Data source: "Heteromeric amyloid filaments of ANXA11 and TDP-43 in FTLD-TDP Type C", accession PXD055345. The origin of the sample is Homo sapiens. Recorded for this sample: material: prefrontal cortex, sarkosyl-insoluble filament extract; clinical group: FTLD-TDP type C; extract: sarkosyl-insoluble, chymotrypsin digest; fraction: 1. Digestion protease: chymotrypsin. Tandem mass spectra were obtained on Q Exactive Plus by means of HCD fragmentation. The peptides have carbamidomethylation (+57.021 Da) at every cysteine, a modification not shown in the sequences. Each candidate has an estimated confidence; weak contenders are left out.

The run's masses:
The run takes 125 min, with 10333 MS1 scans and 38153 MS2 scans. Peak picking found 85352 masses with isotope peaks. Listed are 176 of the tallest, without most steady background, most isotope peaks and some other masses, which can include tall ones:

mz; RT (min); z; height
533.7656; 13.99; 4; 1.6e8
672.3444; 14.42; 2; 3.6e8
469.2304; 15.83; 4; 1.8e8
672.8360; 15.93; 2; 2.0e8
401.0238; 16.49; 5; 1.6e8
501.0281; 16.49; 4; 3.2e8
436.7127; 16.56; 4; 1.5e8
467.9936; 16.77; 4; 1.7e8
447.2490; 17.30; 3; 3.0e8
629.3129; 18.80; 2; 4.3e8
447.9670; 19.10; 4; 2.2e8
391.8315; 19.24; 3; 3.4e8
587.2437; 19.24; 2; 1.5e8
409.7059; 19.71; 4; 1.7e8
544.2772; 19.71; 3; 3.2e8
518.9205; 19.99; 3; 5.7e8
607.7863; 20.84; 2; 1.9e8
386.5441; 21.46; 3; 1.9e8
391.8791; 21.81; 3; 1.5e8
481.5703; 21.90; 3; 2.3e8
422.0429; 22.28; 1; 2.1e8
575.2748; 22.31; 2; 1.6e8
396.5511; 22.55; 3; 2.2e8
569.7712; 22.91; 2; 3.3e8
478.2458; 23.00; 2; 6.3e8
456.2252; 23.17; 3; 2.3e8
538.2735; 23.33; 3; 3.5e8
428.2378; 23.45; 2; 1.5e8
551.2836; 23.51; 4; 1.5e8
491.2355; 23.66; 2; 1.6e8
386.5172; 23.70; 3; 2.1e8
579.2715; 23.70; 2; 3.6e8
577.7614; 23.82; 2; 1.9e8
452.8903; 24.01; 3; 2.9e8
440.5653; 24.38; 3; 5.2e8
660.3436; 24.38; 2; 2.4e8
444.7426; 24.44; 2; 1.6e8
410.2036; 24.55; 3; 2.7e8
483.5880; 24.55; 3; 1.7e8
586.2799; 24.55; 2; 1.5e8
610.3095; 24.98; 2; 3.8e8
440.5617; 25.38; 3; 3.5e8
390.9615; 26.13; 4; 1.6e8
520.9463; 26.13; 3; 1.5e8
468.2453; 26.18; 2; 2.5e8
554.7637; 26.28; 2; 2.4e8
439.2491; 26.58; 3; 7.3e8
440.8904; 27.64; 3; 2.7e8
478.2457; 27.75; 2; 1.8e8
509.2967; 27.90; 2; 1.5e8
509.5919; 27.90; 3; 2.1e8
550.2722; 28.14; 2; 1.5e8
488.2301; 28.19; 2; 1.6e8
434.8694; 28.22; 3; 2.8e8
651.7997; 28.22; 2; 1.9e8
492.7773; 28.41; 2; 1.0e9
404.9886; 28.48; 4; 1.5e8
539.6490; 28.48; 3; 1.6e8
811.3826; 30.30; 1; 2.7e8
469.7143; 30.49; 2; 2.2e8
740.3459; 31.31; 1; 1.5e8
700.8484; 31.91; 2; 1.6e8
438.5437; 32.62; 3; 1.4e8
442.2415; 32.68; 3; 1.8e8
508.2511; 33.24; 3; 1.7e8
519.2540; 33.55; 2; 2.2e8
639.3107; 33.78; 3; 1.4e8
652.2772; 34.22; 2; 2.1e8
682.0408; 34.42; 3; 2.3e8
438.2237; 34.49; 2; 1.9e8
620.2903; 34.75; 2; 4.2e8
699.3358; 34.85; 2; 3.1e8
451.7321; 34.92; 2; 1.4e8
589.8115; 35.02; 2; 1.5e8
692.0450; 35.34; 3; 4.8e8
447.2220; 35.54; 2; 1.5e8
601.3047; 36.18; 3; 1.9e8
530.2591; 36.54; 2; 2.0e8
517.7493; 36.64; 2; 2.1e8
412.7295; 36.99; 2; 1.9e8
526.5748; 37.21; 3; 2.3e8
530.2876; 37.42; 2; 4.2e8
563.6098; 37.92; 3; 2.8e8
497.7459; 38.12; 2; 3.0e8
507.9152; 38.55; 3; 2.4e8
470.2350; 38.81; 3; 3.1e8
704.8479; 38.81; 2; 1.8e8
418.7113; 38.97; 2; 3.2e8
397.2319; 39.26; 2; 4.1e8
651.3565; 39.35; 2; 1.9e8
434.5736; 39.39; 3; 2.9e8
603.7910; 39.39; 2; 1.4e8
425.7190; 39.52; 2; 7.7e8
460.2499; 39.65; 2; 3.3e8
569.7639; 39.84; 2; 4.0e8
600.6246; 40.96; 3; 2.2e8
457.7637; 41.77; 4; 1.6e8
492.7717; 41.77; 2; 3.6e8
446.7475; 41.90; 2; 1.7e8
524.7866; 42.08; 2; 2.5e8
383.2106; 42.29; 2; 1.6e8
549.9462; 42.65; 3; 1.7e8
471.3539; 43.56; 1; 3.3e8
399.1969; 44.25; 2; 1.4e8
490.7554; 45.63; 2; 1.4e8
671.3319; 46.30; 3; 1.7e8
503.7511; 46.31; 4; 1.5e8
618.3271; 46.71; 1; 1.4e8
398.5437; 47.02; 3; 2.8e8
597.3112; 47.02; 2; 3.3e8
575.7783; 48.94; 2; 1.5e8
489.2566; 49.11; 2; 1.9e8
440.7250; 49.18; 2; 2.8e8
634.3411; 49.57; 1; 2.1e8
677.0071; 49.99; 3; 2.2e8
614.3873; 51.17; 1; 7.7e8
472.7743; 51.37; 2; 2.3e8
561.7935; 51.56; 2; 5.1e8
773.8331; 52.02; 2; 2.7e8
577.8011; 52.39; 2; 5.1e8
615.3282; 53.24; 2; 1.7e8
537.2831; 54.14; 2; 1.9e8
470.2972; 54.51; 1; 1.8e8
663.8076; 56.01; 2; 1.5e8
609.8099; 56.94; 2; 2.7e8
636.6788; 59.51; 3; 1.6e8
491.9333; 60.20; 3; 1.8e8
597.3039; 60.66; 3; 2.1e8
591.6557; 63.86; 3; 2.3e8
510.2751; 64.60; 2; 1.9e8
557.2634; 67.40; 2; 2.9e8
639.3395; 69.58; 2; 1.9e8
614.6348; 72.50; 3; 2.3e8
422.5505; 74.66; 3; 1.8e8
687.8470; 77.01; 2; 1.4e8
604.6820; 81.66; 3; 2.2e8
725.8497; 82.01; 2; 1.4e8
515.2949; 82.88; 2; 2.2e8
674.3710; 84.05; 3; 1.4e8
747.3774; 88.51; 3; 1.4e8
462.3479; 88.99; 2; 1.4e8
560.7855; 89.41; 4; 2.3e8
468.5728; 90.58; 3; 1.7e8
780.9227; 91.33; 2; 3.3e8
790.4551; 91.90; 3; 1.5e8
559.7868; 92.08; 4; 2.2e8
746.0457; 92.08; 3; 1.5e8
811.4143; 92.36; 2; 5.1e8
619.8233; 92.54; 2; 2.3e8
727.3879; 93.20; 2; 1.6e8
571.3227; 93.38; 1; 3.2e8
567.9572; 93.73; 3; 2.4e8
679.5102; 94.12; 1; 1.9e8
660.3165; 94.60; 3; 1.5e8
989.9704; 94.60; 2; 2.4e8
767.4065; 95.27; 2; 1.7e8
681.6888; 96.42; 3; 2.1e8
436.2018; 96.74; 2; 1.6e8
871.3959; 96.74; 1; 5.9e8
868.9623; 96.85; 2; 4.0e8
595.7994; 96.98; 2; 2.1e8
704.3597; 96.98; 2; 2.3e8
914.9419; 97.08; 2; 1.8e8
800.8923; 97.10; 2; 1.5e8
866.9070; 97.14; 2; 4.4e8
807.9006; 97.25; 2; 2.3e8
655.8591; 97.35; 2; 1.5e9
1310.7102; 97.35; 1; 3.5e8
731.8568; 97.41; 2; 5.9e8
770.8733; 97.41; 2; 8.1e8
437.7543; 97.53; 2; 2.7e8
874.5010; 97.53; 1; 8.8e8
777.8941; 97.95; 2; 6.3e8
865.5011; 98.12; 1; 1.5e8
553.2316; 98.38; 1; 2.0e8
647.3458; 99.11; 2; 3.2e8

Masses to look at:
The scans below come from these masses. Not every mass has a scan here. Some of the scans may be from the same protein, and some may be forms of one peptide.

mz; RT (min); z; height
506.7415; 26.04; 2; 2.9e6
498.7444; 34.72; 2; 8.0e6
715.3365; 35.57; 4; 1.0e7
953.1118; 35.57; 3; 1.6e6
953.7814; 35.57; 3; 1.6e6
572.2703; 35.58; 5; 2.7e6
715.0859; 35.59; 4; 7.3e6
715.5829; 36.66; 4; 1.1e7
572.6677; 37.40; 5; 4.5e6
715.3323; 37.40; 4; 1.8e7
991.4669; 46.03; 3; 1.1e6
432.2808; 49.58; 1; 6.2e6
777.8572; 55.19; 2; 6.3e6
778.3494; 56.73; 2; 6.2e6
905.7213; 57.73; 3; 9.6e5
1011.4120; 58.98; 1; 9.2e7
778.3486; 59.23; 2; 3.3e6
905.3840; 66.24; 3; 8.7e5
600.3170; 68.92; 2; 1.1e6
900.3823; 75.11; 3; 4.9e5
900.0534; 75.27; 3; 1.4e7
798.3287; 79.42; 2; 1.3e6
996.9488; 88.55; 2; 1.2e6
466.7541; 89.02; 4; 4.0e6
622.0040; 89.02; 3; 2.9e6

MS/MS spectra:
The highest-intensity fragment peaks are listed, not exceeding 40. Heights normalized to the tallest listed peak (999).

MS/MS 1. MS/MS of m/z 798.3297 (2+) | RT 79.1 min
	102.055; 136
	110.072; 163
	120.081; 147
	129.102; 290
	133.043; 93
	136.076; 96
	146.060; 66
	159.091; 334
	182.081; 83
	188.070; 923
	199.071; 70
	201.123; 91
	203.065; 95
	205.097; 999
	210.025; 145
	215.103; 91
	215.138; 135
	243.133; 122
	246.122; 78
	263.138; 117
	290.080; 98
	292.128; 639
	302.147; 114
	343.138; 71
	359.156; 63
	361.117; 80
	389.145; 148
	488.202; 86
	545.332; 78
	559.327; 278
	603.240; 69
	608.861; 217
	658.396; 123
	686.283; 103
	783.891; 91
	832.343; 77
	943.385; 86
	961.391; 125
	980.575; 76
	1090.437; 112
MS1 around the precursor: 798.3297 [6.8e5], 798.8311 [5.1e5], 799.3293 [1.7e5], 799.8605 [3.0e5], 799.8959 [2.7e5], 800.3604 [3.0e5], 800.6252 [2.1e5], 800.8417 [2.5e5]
Explained peaks:
m/z 102.055: a1+
m/z 133.043: Imm-C(cam)
m/z 159.091: Imm-W
m/z 203.065: internal DS
m/z 205.097: y1+
m/z 215.103: internal VD
m/z 215.138: a2+
m/z 243.133: b2+
m/z 290.080: internal CE
m/z 292.128: y2+
m/z 359.156: internal ETQ
m/z 361.117: internal ACE
m/z 389.145: y3-H2O+
m/z 603.240: b5+
m/z 686.283: b6-H2O+
m/z 832.343: b7+
m/z 943.385: b8-H2O+
m/z 961.391: b8+
m/z 1090.437: b9+
Proposed peptides:
- ELACETQEEVDSW (prob. 0.99)
From: Dynamin-1 (DNM1, Q05193)

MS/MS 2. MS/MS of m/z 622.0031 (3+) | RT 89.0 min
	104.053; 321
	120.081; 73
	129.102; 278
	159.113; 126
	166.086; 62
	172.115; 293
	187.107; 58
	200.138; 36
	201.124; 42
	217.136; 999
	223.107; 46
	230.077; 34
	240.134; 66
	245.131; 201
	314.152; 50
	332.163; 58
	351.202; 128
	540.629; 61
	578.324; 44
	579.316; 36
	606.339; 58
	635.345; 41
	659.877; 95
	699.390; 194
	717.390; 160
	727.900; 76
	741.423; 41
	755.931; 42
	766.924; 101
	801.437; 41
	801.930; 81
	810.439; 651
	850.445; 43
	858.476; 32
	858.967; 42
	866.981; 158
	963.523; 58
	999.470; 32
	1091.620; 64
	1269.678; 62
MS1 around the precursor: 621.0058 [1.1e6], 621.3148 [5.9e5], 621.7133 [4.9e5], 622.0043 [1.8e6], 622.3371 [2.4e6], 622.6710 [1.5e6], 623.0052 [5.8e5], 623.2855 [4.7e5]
Explained peaks:
m/z 104.053: Imm-M
m/z 120.081: Imm-F
m/z 159.113: internal SV-CO
m/z 166.086: y1+
m/z 187.107: internal SV
m/z 201.124: internal LS
m/z 217.136: a2+
m/z 223.107: y2+
m/z 230.077: internal DN
m/z 245.131: b2+
m/z 314.152: b3-H2O+
m/z 332.163: b3+
m/z 351.202: y3+
m/z 540.629: y14+++
m/z 578.324: y15+++
m/z 579.316: y5+
m/z 659.877: y11++
m/z 717.390: y12++
m/z 766.924: y13++
m/z 801.437: y14-H2O++
m/z 801.930: y14-NH3++
m/z 810.439: y14++
m/z 850.445: y7+
m/z 858.476: y15-NH3++
m/z 866.981: y15++
m/z 963.523: y8+
m/z 1091.620: y9+
Proposed peptides:
- MLSVDNLKLRDVEKGF (prob. 0.99)
From: Dynamin-1 (DNM1, Q05193)

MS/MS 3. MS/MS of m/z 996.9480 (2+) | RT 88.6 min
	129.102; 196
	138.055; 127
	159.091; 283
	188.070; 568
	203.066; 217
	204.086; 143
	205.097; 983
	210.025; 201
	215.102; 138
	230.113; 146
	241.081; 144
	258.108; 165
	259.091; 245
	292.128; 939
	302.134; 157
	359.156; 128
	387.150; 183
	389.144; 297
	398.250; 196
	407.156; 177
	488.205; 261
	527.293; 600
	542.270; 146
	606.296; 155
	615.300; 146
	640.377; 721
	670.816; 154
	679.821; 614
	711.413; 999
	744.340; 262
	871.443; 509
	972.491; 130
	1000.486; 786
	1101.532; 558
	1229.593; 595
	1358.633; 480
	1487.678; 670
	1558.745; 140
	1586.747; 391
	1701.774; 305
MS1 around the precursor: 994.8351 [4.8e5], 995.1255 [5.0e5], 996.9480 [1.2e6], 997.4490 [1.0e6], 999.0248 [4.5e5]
Against scan 1, this peptide measures about 397.24 Da heavier. The peaks in common include that scan's y1+ and y2+. Shifted by that mass: scan 1's b2+ to 640.377 (b5+ here), b5+ to 1000.486 (b8+ here), b7+ to 1229.593 (b10+ here), b8+ to 1358.633 (b11+ here), b9+ to 1487.678 (b12+ here).
Explained peaks:
m/z 159.091: Imm-W
m/z 203.066: internal DS
m/z 205.097: y1+
m/z 215.102: internal VD
m/z 230.113: internal TQ
m/z 241.081: internal EE-H2O
m/z 258.108: internal QE
m/z 259.091: internal EE
m/z 292.128: y2+
m/z 302.134: internal VDS
m/z 359.156: internal ETQ
m/z 387.150: internal QEE
m/z 389.144: y3-H2O+
m/z 398.250: b3+
m/z 407.156: y3+
m/z 527.293: b4+
m/z 542.270: b9-H2O++
m/z 606.296: b10-H2O++
m/z 615.300: b10++
m/z 640.377: b5+
m/z 670.816: b11-H2O++
m/z 679.821: b11++
m/z 711.413: b6+
m/z 744.340: b12++
m/z 871.443: b7+
m/z 972.491: a8+
m/z 1000.486: b8+
m/z 1101.532: b9+
m/z 1229.593: b10+
m/z 1358.633: b11+
m/z 1487.678: b12+
m/z 1558.745: a13+
m/z 1586.747: b13+
m/z 1701.774: b14+
Proposed peptides:
- RQLELACETQEEVDSW (prob. 0.99)
From: Dynamin-1 (DNM1, Q05193)

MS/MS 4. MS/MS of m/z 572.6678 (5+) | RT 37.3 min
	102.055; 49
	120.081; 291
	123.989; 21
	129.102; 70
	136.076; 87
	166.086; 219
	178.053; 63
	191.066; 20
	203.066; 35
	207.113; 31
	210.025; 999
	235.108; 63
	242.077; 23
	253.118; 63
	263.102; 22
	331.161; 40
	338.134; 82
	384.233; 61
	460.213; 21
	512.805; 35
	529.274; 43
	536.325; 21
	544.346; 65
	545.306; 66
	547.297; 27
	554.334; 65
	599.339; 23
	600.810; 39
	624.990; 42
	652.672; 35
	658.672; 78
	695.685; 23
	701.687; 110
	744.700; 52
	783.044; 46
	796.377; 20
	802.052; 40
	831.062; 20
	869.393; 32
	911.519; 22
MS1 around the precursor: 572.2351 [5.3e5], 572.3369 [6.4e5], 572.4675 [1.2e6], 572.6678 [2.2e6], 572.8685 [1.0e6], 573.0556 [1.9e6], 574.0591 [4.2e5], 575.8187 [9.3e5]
Explained peaks:
m/z 102.055: Imm-E
m/z 120.081: Imm-F
m/z 136.076: Imm-Y
m/z 166.086: y1+
m/z 203.066: internal SD
m/z 235.108: y2-H2O+
m/z 253.118: y2+
m/z 384.233: b4+
m/z 547.297: b5+
m/z 600.810: b11++
m/z 624.990: b17+++
m/z 658.672: b18+++
m/z 701.687: b19+++
m/z 744.700: b20+++
m/z 783.044: b21+++
m/z 802.052: b22+++
m/z 831.062: b23+++
Proposed peptides:
- RAGVYPERVGDKEKASETEEN[Deamidated]GSDSF as its M+1 isotope (prob. 0.85)
From: Dynamin-1 (DNM1, Q05193)

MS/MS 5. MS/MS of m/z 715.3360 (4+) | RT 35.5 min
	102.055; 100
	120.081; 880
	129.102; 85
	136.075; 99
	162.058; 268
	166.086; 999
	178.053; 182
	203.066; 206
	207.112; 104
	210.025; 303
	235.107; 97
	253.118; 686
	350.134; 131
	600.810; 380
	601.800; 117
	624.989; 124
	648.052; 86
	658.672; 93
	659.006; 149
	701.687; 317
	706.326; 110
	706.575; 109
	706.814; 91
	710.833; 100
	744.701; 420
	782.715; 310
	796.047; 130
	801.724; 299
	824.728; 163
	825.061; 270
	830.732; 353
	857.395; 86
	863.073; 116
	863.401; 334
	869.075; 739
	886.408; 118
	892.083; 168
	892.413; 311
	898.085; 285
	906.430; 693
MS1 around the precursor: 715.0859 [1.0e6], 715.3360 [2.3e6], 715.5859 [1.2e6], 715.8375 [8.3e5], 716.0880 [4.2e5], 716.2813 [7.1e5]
Explained peaks:
m/z 102.055: Imm-E
m/z 120.081: Imm-F
m/z 136.075: Imm-Y
m/z 166.086: y1+
m/z 203.066: internal SD
m/z 235.107: y2-H2O+
m/z 253.118: y2+
m/z 350.134: y3-H2O+
m/z 600.810: b11++
m/z 624.989: b17+++
m/z 658.672: b18+++
m/z 659.006: b18+++ 13C
m/z 701.687: b19+++
m/z 710.833: p-NH3++++
m/z 744.701: b20+++
m/z 782.715: b21+++
m/z 801.724: b22+++
m/z 830.732: b23+++
m/z 869.075: b24+++
m/z 898.085: b25+++
Proposed peptides:
- RAGVYPERVGDKEKASETEENGSDSF as its M+1 isotope (prob. 0.80)
- RAGVYPERVGDKEKASETEEN[Deamidated]GSDSF (prob. 0.05)
The 1 Da shift has two readings: isotope or deamidation.
From: Dynamin-1 (DNM1, Q05193)

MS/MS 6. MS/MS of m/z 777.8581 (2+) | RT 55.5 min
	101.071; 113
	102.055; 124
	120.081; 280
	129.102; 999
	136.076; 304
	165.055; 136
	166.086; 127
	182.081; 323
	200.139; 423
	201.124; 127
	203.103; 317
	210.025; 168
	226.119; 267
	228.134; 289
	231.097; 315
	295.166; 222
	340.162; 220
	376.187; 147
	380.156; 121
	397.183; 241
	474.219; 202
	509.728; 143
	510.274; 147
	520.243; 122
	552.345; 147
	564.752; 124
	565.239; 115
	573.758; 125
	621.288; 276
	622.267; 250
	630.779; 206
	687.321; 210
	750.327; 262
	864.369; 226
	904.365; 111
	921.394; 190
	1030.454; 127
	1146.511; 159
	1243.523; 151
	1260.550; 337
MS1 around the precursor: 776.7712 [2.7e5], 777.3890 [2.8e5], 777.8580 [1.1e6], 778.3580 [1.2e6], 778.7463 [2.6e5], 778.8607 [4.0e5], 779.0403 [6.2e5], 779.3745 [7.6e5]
Explained peaks:
m/z 101.071: Imm-Q
m/z 102.055: Imm-E
m/z 120.081: Imm-F
m/z 136.076: Imm-Y
m/z 182.081: y1+
m/z 200.139: internal NI-CO
m/z 203.103: a2+
m/z 226.119: internal PQ
m/z 228.134: internal NI
m/z 231.097: b2+
m/z 295.166: y2+
m/z 340.162: internal PQN
m/z 397.183: internal NGPQ
m/z 474.219: b4+
m/z 509.728: b9++
m/z 520.243: y4-NH3+
m/z 564.752: b10-H2O++
m/z 565.239: b10-NH3++
m/z 573.758: b10++
m/z 621.288: b5+
m/z 622.267: b11-NH3++
m/z 630.779: b11++
m/z 687.321: b12++
m/z 750.327: b6+
m/z 864.369: b7+
m/z 904.365: b8-NH3+
m/z 921.394: b8+
m/z 1146.511: b10+
m/z 1243.523: b11-NH3+
m/z 1260.550: b11+
Proposed peptides:
- TEKDFENGPQNIY (prob. 0.99)
From: Ribonuclease kappa (RNASEK, Q6P5S7)

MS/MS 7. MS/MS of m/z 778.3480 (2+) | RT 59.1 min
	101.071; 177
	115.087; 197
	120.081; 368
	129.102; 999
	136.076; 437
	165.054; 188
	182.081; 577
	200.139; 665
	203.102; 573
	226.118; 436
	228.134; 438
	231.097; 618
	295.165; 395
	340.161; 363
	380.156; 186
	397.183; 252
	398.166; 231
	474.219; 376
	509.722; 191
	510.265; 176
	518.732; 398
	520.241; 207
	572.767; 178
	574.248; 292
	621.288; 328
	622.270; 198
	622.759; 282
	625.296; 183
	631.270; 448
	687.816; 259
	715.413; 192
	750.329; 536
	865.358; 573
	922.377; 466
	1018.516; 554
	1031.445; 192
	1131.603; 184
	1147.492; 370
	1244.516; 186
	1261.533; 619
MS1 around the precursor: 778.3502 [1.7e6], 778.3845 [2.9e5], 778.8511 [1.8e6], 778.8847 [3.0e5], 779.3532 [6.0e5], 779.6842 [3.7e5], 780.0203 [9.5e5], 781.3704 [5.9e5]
Compared with scan 6, the neutral mass is about 0.98 Da heavier. Recurring here: scan 6's b2+, b4+, b5+, b6+, y1+ and y2+. Moved by the same mass, divided by the ion's charge: that scan's b7+ to 865.358, b8+ to 922.377, b10+ to 1147.492, b10++ to 574.248, b11+ to 1261.533.
Explained peaks:
m/z 101.071: Imm-Q
m/z 120.081: Imm-F
m/z 136.076: Imm-Y
m/z 182.081: y1+
m/z 200.139: internal NI-CO
m/z 203.102: a2+
m/z 226.118: internal PQ
m/z 228.134: internal NI
m/z 231.097: b2+
m/z 295.165: y2+
m/z 340.161: internal PQN
m/z 397.183: internal GPQN
m/z 398.166: internal N[Deamidated]GPQ
m/z 474.219: b4+
m/z 520.241: y4-NH3+
m/z 574.248: b10++
m/z 621.288: b5+
m/z 622.270: b11-H2O++
m/z 622.759: b11-NH3++
m/z 631.270: b11++
m/z 687.816: b12++
m/z 750.329: b6+
m/z 865.358: b7+
m/z 922.377: b8+
m/z 1147.492: b10+
m/z 1244.516: b11-NH3+
m/z 1261.533: b11+
Proposed peptides:
- TEKDFEN[Deamidated]GPQNIY (prob. 0.99)
From: Ribonuclease kappa (RNASEK, Q6P5S7)

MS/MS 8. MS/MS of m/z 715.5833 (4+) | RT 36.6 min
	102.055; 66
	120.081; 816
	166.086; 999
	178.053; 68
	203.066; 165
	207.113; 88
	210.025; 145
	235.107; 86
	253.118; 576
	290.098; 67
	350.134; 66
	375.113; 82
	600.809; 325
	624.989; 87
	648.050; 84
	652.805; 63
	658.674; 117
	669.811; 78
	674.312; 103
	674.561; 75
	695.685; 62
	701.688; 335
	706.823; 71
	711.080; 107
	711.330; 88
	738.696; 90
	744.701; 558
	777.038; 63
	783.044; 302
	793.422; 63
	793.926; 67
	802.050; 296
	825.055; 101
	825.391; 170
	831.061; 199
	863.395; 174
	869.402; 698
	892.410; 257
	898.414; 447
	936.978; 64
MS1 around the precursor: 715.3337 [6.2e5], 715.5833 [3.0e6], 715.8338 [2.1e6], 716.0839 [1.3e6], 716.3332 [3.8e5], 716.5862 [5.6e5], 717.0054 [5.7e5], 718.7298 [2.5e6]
Explained peaks:
m/z 102.055: Imm-E
m/z 120.081: Imm-F
m/z 166.086: y1+
m/z 203.066: internal SD
m/z 235.107: y2-H2O+
m/z 253.118: y2+
m/z 290.098: internal SDS
m/z 350.134: y3-H2O+
m/z 375.113: internal N[Deamidated]GSD
m/z 600.809: b11++
m/z 624.989: b17+++
m/z 658.674: b18+++
m/z 701.688: b19+++
m/z 711.080: p-NH3++++
m/z 711.330: p-NH3++++ 13C
m/z 744.701: b20+++
m/z 783.044: b21+++
m/z 793.422: b14++
m/z 793.926: b14++ 13C
m/z 802.050: b22+++
m/z 831.061: b23+++
m/z 869.402: b24+++
m/z 898.414: b25+++
m/z 936.978: b17++
Proposed peptides:
- RAGVYPERVGDKEKASETEEN[Deamidated]GSDSF as its M+1 isotope (prob. 0.85)
From: Dynamin-1 (DNM1, Q05193)

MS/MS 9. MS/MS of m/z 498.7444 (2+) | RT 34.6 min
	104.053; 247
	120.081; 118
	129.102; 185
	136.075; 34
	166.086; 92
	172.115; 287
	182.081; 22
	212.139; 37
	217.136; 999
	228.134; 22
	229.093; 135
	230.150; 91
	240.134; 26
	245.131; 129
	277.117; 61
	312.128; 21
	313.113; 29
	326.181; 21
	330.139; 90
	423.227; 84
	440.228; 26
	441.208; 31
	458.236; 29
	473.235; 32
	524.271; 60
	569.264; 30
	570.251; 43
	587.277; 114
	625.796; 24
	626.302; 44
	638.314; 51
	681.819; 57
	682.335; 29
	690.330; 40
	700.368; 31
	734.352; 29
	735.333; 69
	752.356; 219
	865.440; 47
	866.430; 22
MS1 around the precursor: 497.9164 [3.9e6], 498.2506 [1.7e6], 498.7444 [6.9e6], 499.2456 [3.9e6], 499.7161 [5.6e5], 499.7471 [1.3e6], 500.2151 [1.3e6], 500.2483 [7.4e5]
Explained peaks:
m/z 104.053: Imm-M
m/z 120.081: Imm-F
m/z 166.086: y1+
m/z 212.139: internal TK-H2O
m/z 217.136: a2+
m/z 228.134: internal IN
m/z 229.093: internal NN
m/z 230.150: internal TK
m/z 245.131: b2+
m/z 277.117: y2-H2O+
m/z 312.128: internal NNT-H2O
m/z 330.139: internal NNT
m/z 423.227: y3+
m/z 458.236: internal NNTK
m/z 473.235: internal NTKE
m/z 524.271: y4+
m/z 638.314: y5+
m/z 734.352: y6-H2O+
m/z 735.333: y6-NH3+
m/z 752.356: y6+
m/z 865.440: y7+
Proposed peptides:
- MINNTKEF (prob. 0.99)
From: Dynamin-1 (DNM1, Q05193)

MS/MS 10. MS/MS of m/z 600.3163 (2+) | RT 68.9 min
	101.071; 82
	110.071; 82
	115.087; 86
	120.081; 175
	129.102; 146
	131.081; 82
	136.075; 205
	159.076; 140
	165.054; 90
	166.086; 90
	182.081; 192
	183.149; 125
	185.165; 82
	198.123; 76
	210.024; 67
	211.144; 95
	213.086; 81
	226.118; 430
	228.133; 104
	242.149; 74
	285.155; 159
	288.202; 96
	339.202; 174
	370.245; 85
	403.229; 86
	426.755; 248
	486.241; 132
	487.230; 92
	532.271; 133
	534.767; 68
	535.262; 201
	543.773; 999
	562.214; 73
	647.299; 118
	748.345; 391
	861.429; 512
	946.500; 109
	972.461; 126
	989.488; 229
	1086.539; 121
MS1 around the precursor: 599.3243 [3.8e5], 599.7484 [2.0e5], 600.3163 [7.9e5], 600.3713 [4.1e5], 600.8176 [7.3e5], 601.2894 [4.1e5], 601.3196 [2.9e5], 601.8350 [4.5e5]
Explained peaks:
m/z 101.071: Imm-Q
m/z 183.149: a2+
m/z 198.123: internal PQ-CO
m/z 211.144: b2+
m/z 226.118: internal PQ
m/z 242.149: internal QL
m/z 288.202: y2+
m/z 339.202: b3+
m/z 403.229: y3+
m/z 486.241: y8-H2O++
m/z 532.271: y4+
m/z 534.767: b9++
m/z 535.262: y9-NH3++
m/z 543.773: y9++
m/z 647.299: y5+
m/z 748.345: y6+
m/z 861.429: y7+
m/z 972.461: y8-NH3+
m/z 989.488: y8+
m/z 1086.539: y9+
Proposed peptides:
- IPQLTDEDRL (prob. 0.99)
From: Protein EFR3 homolog B (EFR3B, Q9Y2G0)

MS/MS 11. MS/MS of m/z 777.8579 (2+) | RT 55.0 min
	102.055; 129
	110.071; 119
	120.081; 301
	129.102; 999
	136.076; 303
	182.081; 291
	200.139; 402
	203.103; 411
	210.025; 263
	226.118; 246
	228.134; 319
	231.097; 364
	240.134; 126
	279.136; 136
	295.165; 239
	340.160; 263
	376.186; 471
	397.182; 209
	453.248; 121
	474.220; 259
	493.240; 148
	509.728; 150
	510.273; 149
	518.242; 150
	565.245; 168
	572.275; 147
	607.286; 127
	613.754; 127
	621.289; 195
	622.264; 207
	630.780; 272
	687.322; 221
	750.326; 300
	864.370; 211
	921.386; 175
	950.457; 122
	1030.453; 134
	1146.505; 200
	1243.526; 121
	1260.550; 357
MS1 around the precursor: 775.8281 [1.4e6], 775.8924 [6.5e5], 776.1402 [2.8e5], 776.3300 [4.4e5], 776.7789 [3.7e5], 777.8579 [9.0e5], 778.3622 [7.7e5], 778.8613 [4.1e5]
Same precursor as scan 6. Shared peaks include scan 6's b8+, b9++, b10+, b11+, b11++, b12++, y1+ and y2+.
Explained peaks:
m/z 102.055: Imm-E
m/z 120.081: Imm-F
m/z 136.076: Imm-Y
m/z 182.081: y1+
m/z 200.139: internal NI-CO
m/z 203.103: a2+
m/z 226.118: internal PQ
m/z 228.134: internal NI
m/z 231.097: b2+
m/z 295.165: y2+
m/z 340.160: internal PQN
m/z 397.182: internal NGPQ
m/z 453.248: internal PQNI
m/z 474.220: b4+
m/z 509.728: b9++
m/z 565.245: b10-NH3++
m/z 621.289: b5+
m/z 622.264: b11-NH3++
m/z 630.780: b11++
m/z 687.322: b12++
m/z 750.326: b6+
m/z 864.370: b7+
m/z 921.386: b8+
m/z 1146.505: b10+
m/z 1243.526: b11-NH3+
m/z 1260.550: b11+
Proposed peptides:
- TEKDFENGPQNIY (prob. 0.99)
From: Ribonuclease kappa (RNASEK, Q6P5S7)

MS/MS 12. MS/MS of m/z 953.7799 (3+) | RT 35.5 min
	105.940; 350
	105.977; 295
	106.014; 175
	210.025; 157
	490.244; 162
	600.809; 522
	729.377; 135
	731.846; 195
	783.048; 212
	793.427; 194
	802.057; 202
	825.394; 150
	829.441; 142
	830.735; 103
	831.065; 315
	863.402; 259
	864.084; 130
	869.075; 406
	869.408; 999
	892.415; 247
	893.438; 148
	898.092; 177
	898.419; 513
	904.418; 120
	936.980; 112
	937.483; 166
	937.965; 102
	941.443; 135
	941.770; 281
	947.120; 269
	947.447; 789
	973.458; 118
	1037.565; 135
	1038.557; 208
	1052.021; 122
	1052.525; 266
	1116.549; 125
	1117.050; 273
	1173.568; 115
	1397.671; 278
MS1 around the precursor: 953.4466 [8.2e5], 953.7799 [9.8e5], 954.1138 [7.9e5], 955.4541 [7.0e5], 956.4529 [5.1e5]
Explained peaks:
m/z 600.809: b11++
m/z 729.377: b13++
m/z 793.427: b14++
m/z 936.980: b17++
m/z 937.483: b17++ 13C
m/z 1052.021: b19++
m/z 1052.525: b19++ 13C
m/z 1116.549: b20++
m/z 1117.050: b20++ 13C
m/z 1173.568: b21++
Proposed peptides:
- RAGVYPERVGDKEKASETEENGSDSF as its M+2 isotope (prob. 0.90)
From: Dynamin-1 (DNM1, Q05193)

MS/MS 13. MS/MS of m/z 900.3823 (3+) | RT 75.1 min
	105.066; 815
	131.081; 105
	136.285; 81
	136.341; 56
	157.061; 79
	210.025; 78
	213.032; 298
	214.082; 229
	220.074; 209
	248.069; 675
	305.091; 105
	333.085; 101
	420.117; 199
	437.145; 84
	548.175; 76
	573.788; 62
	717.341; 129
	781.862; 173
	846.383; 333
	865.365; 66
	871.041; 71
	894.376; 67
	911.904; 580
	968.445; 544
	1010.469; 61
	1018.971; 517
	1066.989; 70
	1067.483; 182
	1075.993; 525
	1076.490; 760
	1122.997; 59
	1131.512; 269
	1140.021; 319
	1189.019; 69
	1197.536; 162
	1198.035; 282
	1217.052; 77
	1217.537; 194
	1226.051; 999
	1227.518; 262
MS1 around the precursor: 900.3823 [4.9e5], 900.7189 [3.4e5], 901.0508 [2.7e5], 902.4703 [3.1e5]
Explained peaks:
m/z 220.074: a2+
m/z 248.069: b2+
m/z 305.091: b3+
m/z 333.085: internal CGD
m/z 420.117: b4+
m/z 548.175: b5+
m/z 573.788: y9++
m/z 717.341: y12++
m/z 781.862: y13++
m/z 846.383: y14++
m/z 871.041: y22+++
m/z 894.376: p-NH3+++
m/z 911.904: y15++
m/z 968.445: y16++
m/z 1018.971: y17++
m/z 1066.989: y18-H2O++
m/z 1067.483: y18-NH3++
m/z 1075.993: y18++
m/z 1076.490: y18++ 13C
m/z 1131.512: y19-NH3++
m/z 1140.021: y19++
m/z 1189.019: y20-NH3++
m/z 1197.536: y20++
m/z 1198.035: y20++ 13C
m/z 1217.537: y21-NH3++
m/z 1226.051: y21++
Proposed peptides:
- SCGDQNTLMEESAEQAQRRDEML as its M+1 isotope (prob. 0.90)
From: Dynamin-1 (DNM1, Q05193)

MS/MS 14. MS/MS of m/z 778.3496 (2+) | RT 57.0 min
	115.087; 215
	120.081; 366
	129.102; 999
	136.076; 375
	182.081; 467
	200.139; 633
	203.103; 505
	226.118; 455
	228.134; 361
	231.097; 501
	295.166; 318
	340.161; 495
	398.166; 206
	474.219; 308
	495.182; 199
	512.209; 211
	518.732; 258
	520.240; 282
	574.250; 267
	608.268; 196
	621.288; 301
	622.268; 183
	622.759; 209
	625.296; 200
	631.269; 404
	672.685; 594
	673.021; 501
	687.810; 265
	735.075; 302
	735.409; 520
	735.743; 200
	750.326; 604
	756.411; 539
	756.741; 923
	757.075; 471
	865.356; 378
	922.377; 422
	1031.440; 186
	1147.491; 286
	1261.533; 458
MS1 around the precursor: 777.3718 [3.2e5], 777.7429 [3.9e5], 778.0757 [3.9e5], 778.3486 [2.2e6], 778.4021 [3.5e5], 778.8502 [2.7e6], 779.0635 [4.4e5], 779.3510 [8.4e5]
Same precursor as scan 7, but 2 min earlier. Recurring here: that scan's b8+, b10+, b10++, b11+, b11++, b12++, y1+ and y2+.
Explained peaks:
m/z 120.081: Imm-F
m/z 136.076: Imm-Y
m/z 182.081: y1+
m/z 200.139: internal NI-CO
m/z 203.103: a2+
m/z 226.118: internal PQ
m/z 228.134: internal NI
m/z 231.097: b2+
m/z 295.166: y2+
m/z 340.161: internal PQN
m/z 398.166: internal N[Deamidated]GPQ
m/z 474.219: b4+
m/z 520.240: y4-NH3+
m/z 574.250: b10++
m/z 621.288: b5+
m/z 622.268: b11-H2O++
m/z 622.759: b11-NH3++
m/z 631.269: b11++
m/z 687.810: b12++
m/z 750.326: b6+
m/z 865.356: b7+
m/z 922.377: b8+
m/z 1147.491: b10+
m/z 1261.533: b11+
Proposed peptides:
- TEKDFEN[Deamidated]GPQNIY (prob. 0.99)
From: Ribonuclease kappa (RNASEK, Q6P5S7)

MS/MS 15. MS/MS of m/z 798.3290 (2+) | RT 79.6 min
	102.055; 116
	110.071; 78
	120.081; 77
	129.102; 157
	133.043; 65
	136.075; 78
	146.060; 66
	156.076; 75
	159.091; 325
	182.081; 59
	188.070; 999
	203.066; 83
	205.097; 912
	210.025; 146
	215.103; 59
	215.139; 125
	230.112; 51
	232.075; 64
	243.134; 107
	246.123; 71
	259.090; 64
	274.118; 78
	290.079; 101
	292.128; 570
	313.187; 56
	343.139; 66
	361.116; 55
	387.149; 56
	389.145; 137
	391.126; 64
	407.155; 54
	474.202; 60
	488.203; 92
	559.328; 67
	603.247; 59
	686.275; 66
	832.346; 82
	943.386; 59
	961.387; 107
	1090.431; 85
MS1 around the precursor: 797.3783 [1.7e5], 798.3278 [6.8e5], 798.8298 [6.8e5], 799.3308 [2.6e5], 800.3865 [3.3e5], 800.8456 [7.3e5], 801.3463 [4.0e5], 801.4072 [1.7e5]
The same precursor as scan 1. Shared peaks include that scan's b2+, b5+, b7+, b8+, b9+, y1+ and y2+.
Explained peaks:
m/z 102.055: a1+
m/z 133.043: Imm-C(cam)
m/z 159.091: Imm-W
m/z 203.066: internal DS
m/z 205.097: y1+
m/z 215.103: internal VD
m/z 215.139: a2+
m/z 230.112: internal TQ
m/z 232.075: internal AC
m/z 243.134: b2+
m/z 259.090: internal EE
m/z 274.118: y2-H2O+
m/z 290.079: internal CE
m/z 292.128: y2+
m/z 361.116: internal ACE
m/z 387.149: internal QEE
m/z 389.145: y3-H2O+
m/z 391.126: internal CET
m/z 407.155: y3+
m/z 474.202: b4+
m/z 603.247: b5+
m/z 686.275: b6-H2O+
m/z 832.346: b7+
m/z 943.386: b8-H2O+
m/z 961.387: b8+
m/z 1090.431: b9+
Proposed peptides:
- ELACETQEEVDSW (prob. 0.99)
From: Dynamin-1 (DNM1, Q05193)

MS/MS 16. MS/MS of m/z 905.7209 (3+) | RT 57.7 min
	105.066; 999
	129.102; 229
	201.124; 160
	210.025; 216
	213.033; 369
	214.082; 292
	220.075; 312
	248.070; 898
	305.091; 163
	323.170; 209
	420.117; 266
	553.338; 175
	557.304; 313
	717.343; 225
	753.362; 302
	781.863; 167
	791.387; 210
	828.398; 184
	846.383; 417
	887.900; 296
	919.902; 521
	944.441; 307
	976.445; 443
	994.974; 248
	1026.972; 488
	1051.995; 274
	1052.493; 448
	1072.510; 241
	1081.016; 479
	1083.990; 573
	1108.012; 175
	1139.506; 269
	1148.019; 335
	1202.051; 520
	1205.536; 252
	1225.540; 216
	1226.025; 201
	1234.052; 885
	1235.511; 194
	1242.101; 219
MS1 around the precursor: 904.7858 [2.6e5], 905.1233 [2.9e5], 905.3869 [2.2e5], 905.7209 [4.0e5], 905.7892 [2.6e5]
Explained peaks:
m/z 220.075: a2+
m/z 248.070: b2+
m/z 305.091: b3+
m/z 420.117: b4+
m/z 717.343: y12++
m/z 781.863: y13++
m/z 846.383: y14++
m/z 887.900: y15-CH4SO++
m/z 919.902: y15++
m/z 944.441: y16-CH4SO++
m/z 976.445: y16++
m/z 994.974: y17-CH4SO++
m/z 1026.972: y17++
m/z 1051.995: y18-CH4SO++
m/z 1052.493: y18-CH4SO++ 13C
m/z 1083.990: y18++
m/z 1139.506: y19-NH3++
m/z 1148.019: y19++
m/z 1202.051: y21-CH4SO++
m/z 1205.536: y20++
m/z 1225.540: y21-NH3++
m/z 1234.052: y21++
Proposed peptides:
- SCGDQNTLM[Oxidation]EESAEQAQRRDEML as its M+1 isotope (prob. 0.90)
From: Dynamin-1 (DNM1, Q05193)

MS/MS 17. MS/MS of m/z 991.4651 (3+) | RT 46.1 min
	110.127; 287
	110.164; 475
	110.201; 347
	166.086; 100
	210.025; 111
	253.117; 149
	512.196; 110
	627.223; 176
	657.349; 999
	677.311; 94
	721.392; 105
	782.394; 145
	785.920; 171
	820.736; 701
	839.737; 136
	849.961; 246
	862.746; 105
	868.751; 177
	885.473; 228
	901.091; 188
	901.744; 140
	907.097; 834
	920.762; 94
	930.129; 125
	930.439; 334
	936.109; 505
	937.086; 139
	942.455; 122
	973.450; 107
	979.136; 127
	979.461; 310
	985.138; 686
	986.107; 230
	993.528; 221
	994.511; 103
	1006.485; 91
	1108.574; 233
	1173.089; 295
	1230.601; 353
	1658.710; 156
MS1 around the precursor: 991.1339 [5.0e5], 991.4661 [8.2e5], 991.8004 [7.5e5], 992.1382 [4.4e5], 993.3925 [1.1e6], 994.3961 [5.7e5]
Explained peaks:
m/z 166.086: y1+
m/z 253.117: y2+
m/z 512.196: y5+
m/z 627.223: y6+
m/z 657.349: b12++
m/z 721.392: b13++
m/z 785.920: b14++
m/z 849.961: b15++
m/z 885.473: b16++
m/z 985.138: p-H2O+++
m/z 993.528: b18++
m/z 1108.574: b20++
m/z 1173.089: b21++
m/z 1230.601: b22++
m/z 1658.710: y15+
Proposed peptides:
- LRAGVYPERVGDKEKASETEEN[Deamidated]GSDSF as its M+1 isotope (prob. 0.90)
From: Dynamin-1 (DNM1, Q05193)

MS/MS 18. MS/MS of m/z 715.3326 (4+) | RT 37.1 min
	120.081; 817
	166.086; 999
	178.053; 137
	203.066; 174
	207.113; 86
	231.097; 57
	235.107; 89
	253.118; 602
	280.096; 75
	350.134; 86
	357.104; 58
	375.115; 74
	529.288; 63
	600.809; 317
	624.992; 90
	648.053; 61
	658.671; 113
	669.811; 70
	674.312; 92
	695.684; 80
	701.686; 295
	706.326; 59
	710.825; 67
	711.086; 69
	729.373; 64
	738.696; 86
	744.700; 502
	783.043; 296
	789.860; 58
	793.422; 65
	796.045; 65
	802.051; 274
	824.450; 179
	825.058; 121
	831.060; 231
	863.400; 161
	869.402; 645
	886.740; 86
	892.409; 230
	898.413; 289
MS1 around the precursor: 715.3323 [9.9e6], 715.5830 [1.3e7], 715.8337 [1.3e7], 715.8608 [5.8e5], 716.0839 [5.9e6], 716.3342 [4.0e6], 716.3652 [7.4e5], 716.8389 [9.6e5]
Explained peaks:
m/z 120.081: Imm-F
m/z 166.086: y1+
m/z 203.066: internal SD
m/z 231.097: internal ET
m/z 235.107: y2-H2O+
m/z 253.118: y2+
m/z 350.134: y3-H2O+
m/z 375.115: internal N[Deamidated]GSD
m/z 529.288: b14+++
m/z 600.809: b11++
m/z 624.992: b17+++
m/z 658.671: b18+++
m/z 701.686: b19+++
m/z 710.825: p-H2O++++
m/z 729.373: b13++
m/z 744.700: b20+++
m/z 783.043: b21+++
m/z 793.422: b14++
m/z 802.051: b22+++
m/z 831.060: b23+++
m/z 869.402: b24+++
m/z 898.413: b25+++
Proposed peptides:
- RAGVYPERVGDKEKASETEEN[Deamidated]GSDSF (prob. 0.75)
From: Dynamin-1 (DNM1, Q05193), if the peptide is right

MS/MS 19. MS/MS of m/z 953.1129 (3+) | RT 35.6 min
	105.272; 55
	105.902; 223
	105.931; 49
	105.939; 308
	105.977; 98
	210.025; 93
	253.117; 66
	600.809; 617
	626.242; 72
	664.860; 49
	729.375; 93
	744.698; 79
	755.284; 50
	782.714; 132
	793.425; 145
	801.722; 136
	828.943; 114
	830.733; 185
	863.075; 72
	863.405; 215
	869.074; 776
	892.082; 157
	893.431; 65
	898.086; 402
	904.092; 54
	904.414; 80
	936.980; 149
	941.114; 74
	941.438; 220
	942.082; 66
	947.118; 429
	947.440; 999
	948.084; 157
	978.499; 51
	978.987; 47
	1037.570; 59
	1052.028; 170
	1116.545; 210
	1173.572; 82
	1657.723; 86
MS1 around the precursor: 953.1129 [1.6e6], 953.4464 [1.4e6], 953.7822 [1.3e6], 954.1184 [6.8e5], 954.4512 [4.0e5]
Explained peaks:
m/z 253.117: y2+
m/z 600.809: b11++
m/z 626.242: y6+
m/z 664.860: b12++
m/z 729.375: b13++
m/z 755.284: y7+
m/z 793.425: b14++
m/z 828.943: b15++
m/z 936.980: b17++
m/z 947.118: p-H2O+++
m/z 947.440: p-NH3+++
m/z 978.499: b18-H2O++
m/z 978.987: b18-NH3++
m/z 1052.028: b19++
m/z 1116.545: b20++
m/z 1173.572: b21++
m/z 1657.723: y15+
Proposed peptides:
- RAGVYPERVGDKEKASETEENGSDSF (prob. 0.90)
From: Dynamin-1 (DNM1, Q05193)

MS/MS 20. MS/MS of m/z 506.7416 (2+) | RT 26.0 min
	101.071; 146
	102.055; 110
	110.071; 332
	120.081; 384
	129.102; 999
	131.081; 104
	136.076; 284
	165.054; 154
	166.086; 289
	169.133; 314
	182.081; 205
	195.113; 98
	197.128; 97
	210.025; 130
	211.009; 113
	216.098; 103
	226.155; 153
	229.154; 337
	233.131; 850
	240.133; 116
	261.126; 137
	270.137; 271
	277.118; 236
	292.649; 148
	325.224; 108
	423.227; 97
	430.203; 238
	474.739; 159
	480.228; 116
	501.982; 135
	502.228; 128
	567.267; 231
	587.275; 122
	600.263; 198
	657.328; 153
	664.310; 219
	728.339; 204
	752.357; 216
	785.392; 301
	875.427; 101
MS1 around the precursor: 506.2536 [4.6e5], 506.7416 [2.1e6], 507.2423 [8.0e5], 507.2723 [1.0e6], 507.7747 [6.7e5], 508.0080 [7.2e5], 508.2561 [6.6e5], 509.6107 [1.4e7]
Relative to scan 9, the neutral mass is about 15.99 Da heavier. Recurring here: that scan's y1+, y3+ and y6+. Moved by the same mass: that scan's b2+ to 261.126.
Explained peaks:
m/z 102.055: Imm-E
m/z 120.081: Imm-F
m/z 166.086: y1+
m/z 197.128: b2-CH4SO+
m/z 233.131: a2+
m/z 261.126: b2+
m/z 277.118: y2-H2O+
m/z 423.227: y3+
m/z 752.357: y6+
Proposed peptides:
- M[Oxidation]INNTKEF (prob. 0.90)
From: Dynamin-1 (DNM1, Q05193)

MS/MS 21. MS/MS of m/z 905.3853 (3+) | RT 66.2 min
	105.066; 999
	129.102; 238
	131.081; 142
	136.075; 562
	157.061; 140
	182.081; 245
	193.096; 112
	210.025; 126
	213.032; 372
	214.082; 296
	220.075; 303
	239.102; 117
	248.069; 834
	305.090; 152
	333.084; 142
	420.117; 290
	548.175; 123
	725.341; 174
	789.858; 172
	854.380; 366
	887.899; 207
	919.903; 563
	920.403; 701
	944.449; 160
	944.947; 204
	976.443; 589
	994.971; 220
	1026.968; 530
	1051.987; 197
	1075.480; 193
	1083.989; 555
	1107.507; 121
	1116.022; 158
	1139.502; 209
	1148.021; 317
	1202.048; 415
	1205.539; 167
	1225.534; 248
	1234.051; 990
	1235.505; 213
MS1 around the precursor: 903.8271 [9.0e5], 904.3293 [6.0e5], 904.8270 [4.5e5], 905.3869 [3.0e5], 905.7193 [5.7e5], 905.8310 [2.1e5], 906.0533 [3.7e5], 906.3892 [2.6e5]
Explained peaks:
m/z 220.075: a2+
m/z 248.069: b2+
m/z 305.090: b3+
m/z 333.084: internal CGD
m/z 420.117: b4+
m/z 548.175: b5+
m/z 725.341: y12++
m/z 789.858: y13++
m/z 854.380: y14++
m/z 887.899: y15-CH4SO++
m/z 919.903: y15++
m/z 920.403: y15++ 13C
m/z 944.449: y16-CH4SO++
m/z 944.947: y16-CH4SO++ 13C
m/z 976.443: y16++
m/z 994.971: y17-CH4SO++
m/z 1026.968: y17++
m/z 1051.987: y18-CH4SO++
m/z 1075.480: y18-NH3++
m/z 1083.989: y18++
m/z 1116.022: y19-CH4SO++
m/z 1139.502: y19-NH3++
m/z 1148.021: y19++
m/z 1202.048: y21-CH4SO++
m/z 1205.539: y20++
m/z 1225.534: y21-NH3++
m/z 1234.051: y21++
Proposed peptides:
- SCGDQNTLMEESAEQAQRRDEM[Oxidation]L (prob. 0.90)
From: Dynamin-1 (DNM1, Q05193)

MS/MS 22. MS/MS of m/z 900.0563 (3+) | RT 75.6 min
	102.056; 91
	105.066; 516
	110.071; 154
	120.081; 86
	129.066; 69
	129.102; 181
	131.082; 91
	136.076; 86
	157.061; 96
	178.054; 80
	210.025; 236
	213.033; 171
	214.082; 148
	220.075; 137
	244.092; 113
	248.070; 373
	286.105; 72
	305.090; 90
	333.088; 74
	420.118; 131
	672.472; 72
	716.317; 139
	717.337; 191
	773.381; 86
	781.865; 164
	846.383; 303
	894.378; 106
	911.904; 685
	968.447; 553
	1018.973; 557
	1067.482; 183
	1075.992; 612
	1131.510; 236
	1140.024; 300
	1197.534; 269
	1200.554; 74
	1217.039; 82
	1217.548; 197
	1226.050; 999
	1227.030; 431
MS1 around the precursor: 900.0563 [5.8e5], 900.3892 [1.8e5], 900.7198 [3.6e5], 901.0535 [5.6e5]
Against scan 21, the neutral mass is about 15.99 Da lighter. Shared peaks include scan 21's b2+, b3+ and b4+. Moved by the same mass, divided by the ion's charge: that scan's y12++ to 717.337, y13++ to 781.865, y14++ to 846.383, y15++ to 911.904, y16++ to 968.447.
Explained peaks:
m/z 102.056: Imm-E
m/z 220.075: a2+
m/z 244.092: internal DQ
m/z 248.070: b2+
m/z 305.090: b3+
m/z 333.088: internal CGD
m/z 420.118: b4+
m/z 717.337: y12++
m/z 781.865: y13++
m/z 846.383: y14++
m/z 894.378: p-NH3+++
m/z 911.904: y15++
m/z 968.447: y16++
m/z 1018.973: y17++
m/z 1067.482: y18-NH3++
m/z 1075.992: y18++
m/z 1131.510: y19-NH3++
m/z 1140.024: y19++
m/z 1197.534: y20++
m/z 1217.039: y21-H2O++
m/z 1217.548: y21-H2O++ 13C
m/z 1226.050: y21++
Proposed peptides:
- SCGDQNTLMEESAEQAQRRDEML (prob. 0.90)
From: Dynamin-1 (DNM1, Q05193)

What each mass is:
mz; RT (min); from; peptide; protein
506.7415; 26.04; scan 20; M[Oxidation]INNTKEF; DNM1
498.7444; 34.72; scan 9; MINNTKEF; DNM1
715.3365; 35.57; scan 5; RAGVYPERVGDKEKASETEENGSDSF as its M+1 isotope (uncertain); DNM1
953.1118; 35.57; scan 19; RAGVYPERVGDKEKASETEENGSDSF; DNM1
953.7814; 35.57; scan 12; RAGVYPERVGDKEKASETEENGSDSF as its M+2 isotope; DNM1
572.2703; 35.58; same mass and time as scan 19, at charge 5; RAGVYPERVGDKEKASETEENGSDSF; DNM1
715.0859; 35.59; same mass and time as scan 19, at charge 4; RAGVYPERVGDKEKASETEENGSDSF; DNM1
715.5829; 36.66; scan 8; RAGVYPERVGDKEKASETEEN[Deamidated]GSDSF as its M+1 isotope; DNM1
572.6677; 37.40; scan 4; RAGVYPERVGDKEKASETEEN[Deamidated]GSDSF as its M+1 isotope; DNM1
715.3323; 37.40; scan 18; RAGVYPERVGDKEKASETEEN[Deamidated]GSDSF (uncertain); DNM1, if the peptide is right
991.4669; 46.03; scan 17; LRAGVYPERVGDKEKASETEEN[Deamidated]GSDSF as its M+1 isotope; DNM1
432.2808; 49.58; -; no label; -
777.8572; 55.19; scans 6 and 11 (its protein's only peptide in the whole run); TEKDFENGPQNIY; RNASEK (rests on one peptide)
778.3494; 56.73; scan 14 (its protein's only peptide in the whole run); TEKDFEN[Deamidated]GPQNIY; RNASEK (rests on one peptide)
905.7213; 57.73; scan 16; SCGDQNTLM[Oxidation]EESAEQAQRRDEML as its M+1 isotope; DNM1
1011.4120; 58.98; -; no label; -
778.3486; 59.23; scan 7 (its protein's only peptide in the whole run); TEKDFEN[Deamidated]GPQNIY; RNASEK (rests on one peptide)
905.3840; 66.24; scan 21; SCGDQNTLMEESAEQAQRRDEM[Oxidation]L; DNM1
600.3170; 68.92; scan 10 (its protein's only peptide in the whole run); IPQLTDEDRL; EFR3B (rests on one peptide)
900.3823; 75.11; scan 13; SCGDQNTLMEESAEQAQRRDEML as its M+1 isotope; DNM1
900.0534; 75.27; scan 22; SCGDQNTLMEESAEQAQRRDEML; DNM1
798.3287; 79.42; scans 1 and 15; ELACETQEEVDSW; DNM1
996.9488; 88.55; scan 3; RQLELACETQEEVDSW; DNM1
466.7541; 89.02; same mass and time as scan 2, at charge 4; MLSVDNLKLRDVEKGF; DNM1
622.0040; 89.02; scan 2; MLSVDNLKLRDVEKGF; DNM1

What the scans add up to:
- Scans 1, 2, 3, 4, 5, 8, 9, 12, 13, 15, 16, 17, 19, 20, 21 and 22: 7 peptides of Dynamin-1 (DNM1, Q05193). These scans cover residues 564-579, 601-616, 621-647, 689-696 and 707-729 of its 864 residues. Scan 18 may belong here too.